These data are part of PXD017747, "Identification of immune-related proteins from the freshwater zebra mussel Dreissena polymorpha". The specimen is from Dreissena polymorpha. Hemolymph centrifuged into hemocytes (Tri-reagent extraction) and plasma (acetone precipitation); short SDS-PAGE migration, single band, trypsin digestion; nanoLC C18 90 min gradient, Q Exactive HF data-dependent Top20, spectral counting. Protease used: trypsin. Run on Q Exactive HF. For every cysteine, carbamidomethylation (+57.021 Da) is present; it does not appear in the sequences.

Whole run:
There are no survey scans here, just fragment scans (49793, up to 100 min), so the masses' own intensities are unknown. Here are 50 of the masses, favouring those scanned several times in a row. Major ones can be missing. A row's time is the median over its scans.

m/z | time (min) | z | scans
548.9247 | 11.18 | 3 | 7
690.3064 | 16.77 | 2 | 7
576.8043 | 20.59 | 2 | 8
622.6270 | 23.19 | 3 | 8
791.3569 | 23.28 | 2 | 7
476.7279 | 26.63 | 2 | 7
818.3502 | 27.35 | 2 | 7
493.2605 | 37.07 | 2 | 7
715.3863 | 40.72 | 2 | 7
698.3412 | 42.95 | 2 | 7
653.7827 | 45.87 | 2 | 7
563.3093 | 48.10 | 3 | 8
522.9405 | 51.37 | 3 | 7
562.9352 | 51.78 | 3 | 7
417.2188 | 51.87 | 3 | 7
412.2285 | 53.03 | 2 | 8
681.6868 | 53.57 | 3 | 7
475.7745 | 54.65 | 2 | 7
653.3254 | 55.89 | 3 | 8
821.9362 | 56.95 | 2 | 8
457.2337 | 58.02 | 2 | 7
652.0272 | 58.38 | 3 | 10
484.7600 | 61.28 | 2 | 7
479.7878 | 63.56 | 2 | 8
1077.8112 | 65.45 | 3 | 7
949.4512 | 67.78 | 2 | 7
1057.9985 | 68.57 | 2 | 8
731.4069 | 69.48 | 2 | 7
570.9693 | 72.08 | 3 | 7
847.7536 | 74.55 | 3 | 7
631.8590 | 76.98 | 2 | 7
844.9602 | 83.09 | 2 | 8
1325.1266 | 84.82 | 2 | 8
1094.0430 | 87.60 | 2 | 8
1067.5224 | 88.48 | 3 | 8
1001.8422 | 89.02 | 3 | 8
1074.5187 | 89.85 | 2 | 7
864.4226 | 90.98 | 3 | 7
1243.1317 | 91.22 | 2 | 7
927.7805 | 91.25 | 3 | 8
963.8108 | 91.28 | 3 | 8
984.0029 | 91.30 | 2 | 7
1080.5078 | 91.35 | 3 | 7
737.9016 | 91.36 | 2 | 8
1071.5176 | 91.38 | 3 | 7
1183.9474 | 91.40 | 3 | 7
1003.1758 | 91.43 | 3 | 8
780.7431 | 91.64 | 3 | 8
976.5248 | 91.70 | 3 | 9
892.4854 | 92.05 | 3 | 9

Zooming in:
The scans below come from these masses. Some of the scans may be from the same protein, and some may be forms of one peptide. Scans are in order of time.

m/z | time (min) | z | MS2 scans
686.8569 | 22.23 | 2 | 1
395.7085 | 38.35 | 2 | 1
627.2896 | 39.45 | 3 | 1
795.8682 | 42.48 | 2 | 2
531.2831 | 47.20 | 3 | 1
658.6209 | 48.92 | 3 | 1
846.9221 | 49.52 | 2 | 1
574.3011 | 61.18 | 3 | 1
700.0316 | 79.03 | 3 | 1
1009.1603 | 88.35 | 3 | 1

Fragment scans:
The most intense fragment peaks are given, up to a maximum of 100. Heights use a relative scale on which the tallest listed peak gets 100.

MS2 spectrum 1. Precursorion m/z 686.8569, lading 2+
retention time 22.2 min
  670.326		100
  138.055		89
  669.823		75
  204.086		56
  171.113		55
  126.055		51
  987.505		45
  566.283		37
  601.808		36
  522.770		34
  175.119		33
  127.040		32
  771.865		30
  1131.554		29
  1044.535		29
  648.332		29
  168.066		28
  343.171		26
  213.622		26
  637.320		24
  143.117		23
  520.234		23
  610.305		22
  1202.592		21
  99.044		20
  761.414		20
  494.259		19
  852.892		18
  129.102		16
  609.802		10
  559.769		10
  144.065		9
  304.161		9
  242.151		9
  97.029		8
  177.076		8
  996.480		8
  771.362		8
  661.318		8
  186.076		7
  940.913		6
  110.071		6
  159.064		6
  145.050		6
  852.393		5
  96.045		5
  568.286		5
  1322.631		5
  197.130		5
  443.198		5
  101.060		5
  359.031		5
Best candidate: VAASGPELKSEER
Assignment confidence: very strong, 99%
Source protein: 14-3-3 domain-containing protein (DPMN_062437, A0A9D4C8W1)
What each peak is:
b2 171.113
y8 987.505
y10++ 566.283
y11++ 601.808
y9++ 522.770
y1 175.119
y10 1131.554
y9 1044.535
y5 648.332
y12++ 637.320
a2 143.117
y4 520.234
y11 1202.592
y6 761.414
y8++ 494.259
y2 304.161
b3 242.151

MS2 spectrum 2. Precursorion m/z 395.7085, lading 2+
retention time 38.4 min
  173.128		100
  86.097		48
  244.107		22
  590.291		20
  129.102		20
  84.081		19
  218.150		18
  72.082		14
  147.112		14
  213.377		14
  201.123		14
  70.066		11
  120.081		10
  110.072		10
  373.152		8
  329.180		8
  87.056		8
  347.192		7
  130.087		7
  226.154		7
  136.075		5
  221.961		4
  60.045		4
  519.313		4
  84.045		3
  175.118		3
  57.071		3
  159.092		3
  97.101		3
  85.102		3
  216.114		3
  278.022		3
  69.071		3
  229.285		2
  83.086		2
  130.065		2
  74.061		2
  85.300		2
Best candidate: SLGWEAK
Assignment confidence: strong, 85%
Alternative assignments: none of these [very weak, 15%]
Source protein: Aminopeptidase (DPMN_188354, A0A9D4DQQ9)
What each peak is:
a2 173.128
immonium L/I 86.097
GW internal 244.107
y5 590.291
y1-H2O 129.102
immonium K-NH3 84.081
y2 218.150
y1 147.112
b2 201.123
GWE internal 373.152
y3-H2O 329.180
y3 347.192
y1-NH3 130.087
a1 60.045
immonium E-H2O 84.045
immonium W 159.092
GW-CO internal 216.114

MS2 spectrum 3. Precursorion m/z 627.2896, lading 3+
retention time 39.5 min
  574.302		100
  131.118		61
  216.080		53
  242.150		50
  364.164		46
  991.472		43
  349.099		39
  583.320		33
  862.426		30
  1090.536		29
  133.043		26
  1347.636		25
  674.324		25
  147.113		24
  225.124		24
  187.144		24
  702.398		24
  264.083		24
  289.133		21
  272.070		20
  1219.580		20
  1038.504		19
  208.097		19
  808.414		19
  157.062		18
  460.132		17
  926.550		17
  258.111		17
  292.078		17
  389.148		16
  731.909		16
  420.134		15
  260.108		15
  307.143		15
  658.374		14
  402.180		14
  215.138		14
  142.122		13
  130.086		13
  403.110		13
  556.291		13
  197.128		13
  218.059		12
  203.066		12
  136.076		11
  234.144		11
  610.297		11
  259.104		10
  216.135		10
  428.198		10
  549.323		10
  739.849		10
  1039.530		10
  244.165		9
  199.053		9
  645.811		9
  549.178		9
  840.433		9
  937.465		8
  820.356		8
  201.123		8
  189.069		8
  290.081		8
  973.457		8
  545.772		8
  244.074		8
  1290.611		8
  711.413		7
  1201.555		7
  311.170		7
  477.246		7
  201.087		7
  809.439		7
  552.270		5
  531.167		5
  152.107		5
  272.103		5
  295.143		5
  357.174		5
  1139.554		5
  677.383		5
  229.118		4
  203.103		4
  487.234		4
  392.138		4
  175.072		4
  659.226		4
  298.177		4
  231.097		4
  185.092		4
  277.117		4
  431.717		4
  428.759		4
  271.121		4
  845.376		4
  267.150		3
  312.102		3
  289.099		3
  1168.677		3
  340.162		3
Best candidate: LQCMGAEVECKPIGCK
Assignment confidence: very strong, 99%
Source protein: EGF-like domain-containing protein (DPMN_153807, A0A9D4J994)
What each peak is:
y5 574.302
b2 242.150
y3 364.164
y8 991.472
CMG internal 349.099
y7 862.426
y9 1090.536
immonium C(cam) 133.043
y12 1347.636
y12++ 674.324
y1 147.113
b2-NH3 225.124
y6 702.398
y2-H2O 289.133
y10 1219.580
VEC internal 389.148
QCM internal 420.134
MGA internal 260.108
y2 307.143
b3 402.180
y1-NH3 130.086
y10++ 610.297
PIGC internal 428.198
y13++ 739.849
y11++ 645.811
y8-H2O 973.457
y9++ 545.772
y11 1290.611
y4 477.246
GAEV internal 357.174
y8-H2O++ 487.234
y7++ 431.717

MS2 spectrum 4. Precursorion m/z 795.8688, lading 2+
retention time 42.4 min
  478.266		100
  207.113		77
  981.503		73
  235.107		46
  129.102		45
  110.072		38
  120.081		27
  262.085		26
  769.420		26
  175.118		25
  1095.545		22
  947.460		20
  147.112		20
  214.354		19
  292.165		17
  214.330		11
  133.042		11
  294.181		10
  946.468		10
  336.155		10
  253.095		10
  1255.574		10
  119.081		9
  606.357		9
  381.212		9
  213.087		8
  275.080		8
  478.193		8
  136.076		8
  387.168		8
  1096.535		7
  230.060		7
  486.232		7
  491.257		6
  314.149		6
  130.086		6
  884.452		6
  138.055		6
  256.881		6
Best candidate: SFTCNPDYKP(+15.99)AFK
Assignment confidence: moderate, 65%
Alternative assignments: none of these [very weak, 35%]
Source protein: EGF-like domain-containing protein (DPMN_153807, A0A9D4J994), if the peptide is right
What each peak is:
y4 478.266
a2 207.113
y8 981.503
b2 235.107
y1-H2O 129.102
immonium F 120.081
TC internal 262.085
y6 769.420
y9 1095.545
y1 147.112
YK internal 292.165
immonium C(cam) 133.042
y2 294.181
b3 336.155
y10 1255.574
y5 606.357
PD internal 213.087
CN internal 275.080
immonium Y 136.076
y8++ 491.257
y1-NH3 130.086
y7 884.452

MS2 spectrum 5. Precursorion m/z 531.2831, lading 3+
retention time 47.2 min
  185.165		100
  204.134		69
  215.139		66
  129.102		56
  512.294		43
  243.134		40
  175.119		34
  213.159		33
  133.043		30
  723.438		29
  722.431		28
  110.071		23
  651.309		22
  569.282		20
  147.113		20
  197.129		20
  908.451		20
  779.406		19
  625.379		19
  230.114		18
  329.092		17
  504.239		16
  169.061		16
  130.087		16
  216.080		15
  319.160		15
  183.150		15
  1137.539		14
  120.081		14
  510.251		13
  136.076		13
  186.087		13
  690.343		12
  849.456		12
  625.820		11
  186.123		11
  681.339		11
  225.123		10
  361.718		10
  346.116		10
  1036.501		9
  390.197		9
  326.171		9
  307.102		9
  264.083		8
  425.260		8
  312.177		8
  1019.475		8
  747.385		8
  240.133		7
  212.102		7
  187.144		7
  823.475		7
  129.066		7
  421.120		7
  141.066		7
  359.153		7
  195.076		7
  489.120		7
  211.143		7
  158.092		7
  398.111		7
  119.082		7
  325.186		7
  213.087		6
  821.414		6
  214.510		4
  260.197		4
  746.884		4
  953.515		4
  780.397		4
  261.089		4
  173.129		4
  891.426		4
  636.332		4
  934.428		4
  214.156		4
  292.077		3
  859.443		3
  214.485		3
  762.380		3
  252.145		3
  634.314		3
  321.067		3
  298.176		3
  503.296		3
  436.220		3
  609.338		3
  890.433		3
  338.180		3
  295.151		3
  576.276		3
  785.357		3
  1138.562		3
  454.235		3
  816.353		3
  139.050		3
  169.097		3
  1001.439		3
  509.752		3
Best candidate: VLELTQEKFNADGK
Assignment confidence: very strong, 99%
Source protein: Aminopeptidase (DPMN_188354, A0A9D4DQQ9)
What each peak is:
a2 185.165
y2 204.134
y1-H2O 129.102
b2 213.159
y6 651.309
y10++ 569.282
y1 147.113
y8 908.451
y7 779.406
y5 504.239
y1-NH3 130.087
y3 319.160
y10 1137.539
immonium F 120.081
y9-NH3++ 510.251
y12++ 690.343
y11++ 625.820
y2-H2O 186.123
y12-H2O++ 681.339
y9 1036.501
y4 390.197
y9-NH3 1019.475
TQE internal 359.153
y13++ 746.884
y8-NH3 891.426
y7-NH3 762.380
y8-H2O 890.433
y9-H2O++ 509.752

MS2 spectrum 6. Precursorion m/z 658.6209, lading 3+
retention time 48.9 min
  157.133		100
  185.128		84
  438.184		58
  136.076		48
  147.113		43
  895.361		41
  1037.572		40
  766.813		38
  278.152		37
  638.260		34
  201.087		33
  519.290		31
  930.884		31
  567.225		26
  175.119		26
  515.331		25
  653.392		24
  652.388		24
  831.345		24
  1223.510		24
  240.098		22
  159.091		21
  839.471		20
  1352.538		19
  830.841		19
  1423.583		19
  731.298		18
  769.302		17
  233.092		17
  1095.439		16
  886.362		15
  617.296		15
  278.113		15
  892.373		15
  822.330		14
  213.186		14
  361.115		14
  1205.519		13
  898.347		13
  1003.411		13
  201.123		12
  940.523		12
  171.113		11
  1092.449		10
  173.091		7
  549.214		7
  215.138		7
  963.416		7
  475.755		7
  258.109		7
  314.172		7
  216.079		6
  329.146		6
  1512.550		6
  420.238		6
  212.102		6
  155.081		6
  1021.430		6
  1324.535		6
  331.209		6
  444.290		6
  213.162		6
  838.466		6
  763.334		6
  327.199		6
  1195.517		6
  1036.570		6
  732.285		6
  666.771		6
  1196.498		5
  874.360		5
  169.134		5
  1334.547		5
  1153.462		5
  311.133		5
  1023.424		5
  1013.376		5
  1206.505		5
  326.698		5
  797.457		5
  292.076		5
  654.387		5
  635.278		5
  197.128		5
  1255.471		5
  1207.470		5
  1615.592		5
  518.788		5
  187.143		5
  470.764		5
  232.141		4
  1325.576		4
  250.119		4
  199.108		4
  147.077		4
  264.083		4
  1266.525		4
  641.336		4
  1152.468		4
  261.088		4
Best candidate: LAEQAERYDEMAECMK
Assignment confidence: very strong, 99%
Source protein: 14-3-3 domain-containing protein (DPMN_062437, A0A9D4C8W1)
What each peak is:
a2 157.133
b2 185.128
y3 438.184
immonium Y 136.076
y1 147.113
y14++ 895.361
y12++ 766.813
y2 278.152
y5 638.260
AE internal 201.087
y15++ 930.884
y4 567.225
y13++ M+1 831.345
EQ-H2O internal 240.098
y13++ 830.841
y11++ 731.298
y6 769.302
y14-H2O++ 886.362
y13-NH3++ 822.330
AEC internal 361.115
y7 898.347
AE-CO internal 173.091
y4-H2O 549.214
EQ internal 258.109
b3 314.172
AEQ internal 329.146
y10++ 666.771
AEQ-H2O internal 311.133
y8 1013.376
CM internal 292.076
CM-CO internal 264.083
EM internal 261.088

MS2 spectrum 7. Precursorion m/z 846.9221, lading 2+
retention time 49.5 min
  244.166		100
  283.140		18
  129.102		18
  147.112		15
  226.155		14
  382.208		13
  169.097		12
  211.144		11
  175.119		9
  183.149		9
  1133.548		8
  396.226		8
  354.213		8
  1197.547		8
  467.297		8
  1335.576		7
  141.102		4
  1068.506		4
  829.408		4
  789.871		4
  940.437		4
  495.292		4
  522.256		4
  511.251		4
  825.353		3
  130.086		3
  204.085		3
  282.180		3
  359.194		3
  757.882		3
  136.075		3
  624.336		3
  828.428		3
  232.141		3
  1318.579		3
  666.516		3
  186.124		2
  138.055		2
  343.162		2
Best candidate: IPANVEQGM(+15.99)TIYDPK with an M+1 precursor
Assignment confidence: very strong, 99%
Source protein: EGF-like domain-containing protein (DPMN_153807, A0A9D4J994)
What each peak is:
y2 244.166
PAN internal 283.140
y1-H2O 129.102
y1 147.112
y2-H2O 226.155
PANV internal 382.208
PA internal 169.097
b2 211.144
a2 183.149
y10-CH4SO 1133.548
b4 396.226
y10 1197.547
a5 467.297
PA-CO internal 141.102
y9 1068.506
y14++ 789.871
y8 940.437
b5 495.292
y4 522.256
PANVE internal 511.251
y1-NH3 130.086
b3 282.180
y3 359.194
y14-CH4SO++ 757.882
immonium Y 136.075
b6 624.336
NVE internal 343.162

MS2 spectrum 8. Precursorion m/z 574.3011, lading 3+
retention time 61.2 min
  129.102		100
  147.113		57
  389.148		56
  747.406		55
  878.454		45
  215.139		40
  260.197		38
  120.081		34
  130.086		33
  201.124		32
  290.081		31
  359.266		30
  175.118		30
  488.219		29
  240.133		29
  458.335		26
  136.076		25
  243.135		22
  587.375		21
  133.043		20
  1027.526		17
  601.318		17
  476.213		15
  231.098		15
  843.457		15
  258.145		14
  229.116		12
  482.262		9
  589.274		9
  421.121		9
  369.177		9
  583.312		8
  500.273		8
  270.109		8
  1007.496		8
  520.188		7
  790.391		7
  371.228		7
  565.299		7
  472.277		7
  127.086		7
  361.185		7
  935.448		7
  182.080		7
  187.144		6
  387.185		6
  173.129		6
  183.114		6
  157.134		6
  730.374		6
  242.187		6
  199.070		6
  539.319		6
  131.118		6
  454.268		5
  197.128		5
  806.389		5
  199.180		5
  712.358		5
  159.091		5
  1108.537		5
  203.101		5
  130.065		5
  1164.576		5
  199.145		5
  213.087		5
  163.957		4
Best candidate: IEKELTEMCEVVIK
Assignment confidence: very strong, 99%
Source protein: 14-3-3 domain-containing protein (DPMN_062437, A0A9D4C8W1)
What each peak is:
y1-H2O 129.102
y1 147.113
CEV internal 389.148
y6 747.406
y7 878.454
a2 215.139
y2 260.197
y1-NH3 130.086
y3 359.266
CEVV internal 488.219
y4 458.335
b2 243.135
y5 587.375
immonium C(cam) 133.043
b7 843.457
b4-H2O 482.262
EMC internal 421.121
b4 500.273
y8 1007.496
MCEV internal 520.188
b3 371.228
a4 472.277
y6-NH3 730.374
y2-H2O 242.187
y9 1108.537

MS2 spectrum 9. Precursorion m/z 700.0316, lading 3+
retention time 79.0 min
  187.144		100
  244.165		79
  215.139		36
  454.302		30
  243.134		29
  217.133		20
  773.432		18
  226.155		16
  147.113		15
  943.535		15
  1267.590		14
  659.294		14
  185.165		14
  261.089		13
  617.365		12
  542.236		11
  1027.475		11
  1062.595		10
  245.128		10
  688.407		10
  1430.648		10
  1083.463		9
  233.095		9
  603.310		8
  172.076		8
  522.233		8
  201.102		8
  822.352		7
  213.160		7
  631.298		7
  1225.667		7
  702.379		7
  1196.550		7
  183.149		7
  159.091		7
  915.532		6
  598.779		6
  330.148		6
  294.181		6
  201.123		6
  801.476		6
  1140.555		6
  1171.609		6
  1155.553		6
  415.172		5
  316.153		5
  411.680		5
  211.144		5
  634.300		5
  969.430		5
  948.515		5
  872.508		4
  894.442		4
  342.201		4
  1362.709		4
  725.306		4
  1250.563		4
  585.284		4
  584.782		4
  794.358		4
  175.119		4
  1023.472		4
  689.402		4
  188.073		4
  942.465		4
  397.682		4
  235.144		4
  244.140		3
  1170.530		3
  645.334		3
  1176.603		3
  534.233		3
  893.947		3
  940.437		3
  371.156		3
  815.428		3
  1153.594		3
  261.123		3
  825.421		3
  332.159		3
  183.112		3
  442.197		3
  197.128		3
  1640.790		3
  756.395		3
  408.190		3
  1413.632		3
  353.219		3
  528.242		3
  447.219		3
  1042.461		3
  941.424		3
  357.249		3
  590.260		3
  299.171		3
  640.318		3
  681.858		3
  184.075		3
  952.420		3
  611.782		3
Best candidate: TLPFYNHYFNLAYPLPK
Assignment confidence: very strong, 99%
Source protein: Aminopeptidase (DPMN_188354, A0A9D4DQQ9)
What each peak is:
a2 187.144
y2 244.165
b2 215.139
y4 454.302
y2-H2O 226.155
y1 147.113
PFYNH internal 659.294
y5 617.365
y9 1062.595
y6 688.407
PFYN internal 522.233
PFYNHY internal 822.352
y10 1225.667
y8 915.532
b3-H2O 294.181
y7 801.476
YNH internal 415.172
y14++ M+1 894.442
y11 1362.709
y15++ 942.465
y14++ 893.947
AYP internal 332.159
b2-H2O 197.128
PFY internal 408.190
y3 357.249
NLA internal 299.171
y11++ 681.858

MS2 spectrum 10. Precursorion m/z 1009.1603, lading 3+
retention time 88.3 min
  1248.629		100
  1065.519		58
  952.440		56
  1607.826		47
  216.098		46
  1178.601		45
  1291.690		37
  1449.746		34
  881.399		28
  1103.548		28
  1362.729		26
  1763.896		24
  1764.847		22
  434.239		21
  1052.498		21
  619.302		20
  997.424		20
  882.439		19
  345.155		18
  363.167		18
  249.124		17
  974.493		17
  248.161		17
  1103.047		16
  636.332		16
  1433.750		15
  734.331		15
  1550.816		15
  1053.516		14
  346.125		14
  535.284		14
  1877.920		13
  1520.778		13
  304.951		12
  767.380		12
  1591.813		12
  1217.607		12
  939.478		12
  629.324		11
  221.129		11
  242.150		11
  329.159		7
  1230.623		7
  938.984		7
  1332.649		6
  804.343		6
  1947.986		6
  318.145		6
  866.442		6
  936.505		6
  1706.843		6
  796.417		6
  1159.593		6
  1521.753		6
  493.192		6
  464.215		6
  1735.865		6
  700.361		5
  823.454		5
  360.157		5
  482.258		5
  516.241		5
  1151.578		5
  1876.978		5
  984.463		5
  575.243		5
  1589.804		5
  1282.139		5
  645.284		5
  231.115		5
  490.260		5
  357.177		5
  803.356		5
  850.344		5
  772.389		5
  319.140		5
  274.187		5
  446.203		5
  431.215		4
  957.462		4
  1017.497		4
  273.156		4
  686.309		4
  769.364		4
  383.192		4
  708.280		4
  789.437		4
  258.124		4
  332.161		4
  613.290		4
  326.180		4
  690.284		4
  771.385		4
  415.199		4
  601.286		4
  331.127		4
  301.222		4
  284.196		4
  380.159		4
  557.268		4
Best candidate: NTFTEDLWAALGDASGKPVGEVMTTWTK
Assignment confidence: very strong, 99%
Source protein: Aminopeptidase (DPMN_188354, A0A9D4DQQ9)
What each peak is:
y11 1248.629
b2 216.098
y21++ M+1 1103.548
y3 434.239
y9 1052.498
y5-NH3 619.302
y17++ 882.439
b3-H2O 345.155
b3 363.167
TF internal 249.124
y19++ 974.493
y2 248.161
y21++ 1103.047
y5 636.332
y13 1433.750
TED internal 346.125
y4 535.284
y14 1520.778
y6 767.380
y15 1591.813
y18++ M+1 939.478
TF-CO internal 221.129
ALG internal 242.150
WAA internal 329.159
y11-H2O 1230.623
y18++ 938.984
b7-NH3 804.343
y19 1947.986
y7 866.442
y16 1706.843
y15++ 796.417
y22++ 1159.593
FTED internal 493.192
b4 464.215
EVM internal 360.157
PVGEV internal 482.258
y10 1151.578
y18 1876.978
b5-H2O 575.243
VM internal 231.115
ALGD internal 357.177
b7-H2O 803.356
b4-H2O 446.203
SGK internal 273.156
PVGE internal 383.192
b6 708.280
WA internal 258.124
b6-H2O 690.284
DLW internal 415.199
GDAS internal 331.127
Looks chimeric with: GILQGTSALLLAFDESEVR (2+, m/z 1010.04): y2 274.187, b3 284.196, y4 490.260, y6 734.331, y7 881.399, y8 952.440, y9 1065.519, y10 1178.601, y11 1291.690, y12 1362.729, y14 1550.816, y15 1607.826

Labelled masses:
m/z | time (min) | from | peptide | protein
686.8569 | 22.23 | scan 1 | VAASGPELKSEER | 14-3-3 domain-containing protein (A0A9D4C8W1)
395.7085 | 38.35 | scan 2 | SLGWEAK | Aminopeptidase (A0A9D4DQQ9)
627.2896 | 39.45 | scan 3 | LQCMGAEVECKPIGCK | EGF-like domain-containing protein (A0A9D4J994)
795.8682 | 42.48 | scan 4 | SFTCNPDYKP(+15.99)AFK (uncertain) | EGF-like domain-containing protein (A0A9D4J994), if the peptide is right
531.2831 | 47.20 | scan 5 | VLELTQEKFNADGK | Aminopeptidase (A0A9D4DQQ9)
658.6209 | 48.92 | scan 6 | LAEQAERYDEMAECMK | 14-3-3 domain-containing protein (A0A9D4C8W1)
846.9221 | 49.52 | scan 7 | IPANVEQGM(+15.99)TIYDPK with an M+1 precursor | EGF-like domain-containing protein (A0A9D4J994)
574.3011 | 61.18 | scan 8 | IEKELTEMCEVVIK | 14-3-3 domain-containing protein (A0A9D4C8W1)
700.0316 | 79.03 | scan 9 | TLPFYNHYFNLAYPLPK | Aminopeptidase (A0A9D4DQQ9)
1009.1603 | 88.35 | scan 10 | NTFTEDLWAALGDASGKPVGEVMTTWTK | Aminopeptidase (A0A9D4DQQ9)

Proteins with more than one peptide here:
- Scans 1, 6 and 8: 3 peptides of 14-3-3 domain-containing protein (DPMN_062437, A0A9D4C8W1). These scans cover residues 14-29, 31-43 and 87-100 of its 237 residues.
- Scans 2, 5, 9 and 10: 4 peptides of Aminopeptidase (DPMN_188354, A0A9D4DQQ9). These scans cover residues 327-343, 511-538, 557-570 and 728-734 of its 757 residues.
- Scans 3 and 7: 2 peptides of EGF-like domain-containing protein (DPMN_153807, A0A9D4J994). These scans cover residues 265-295 of its 525 residues. Scan 4 may belong here too.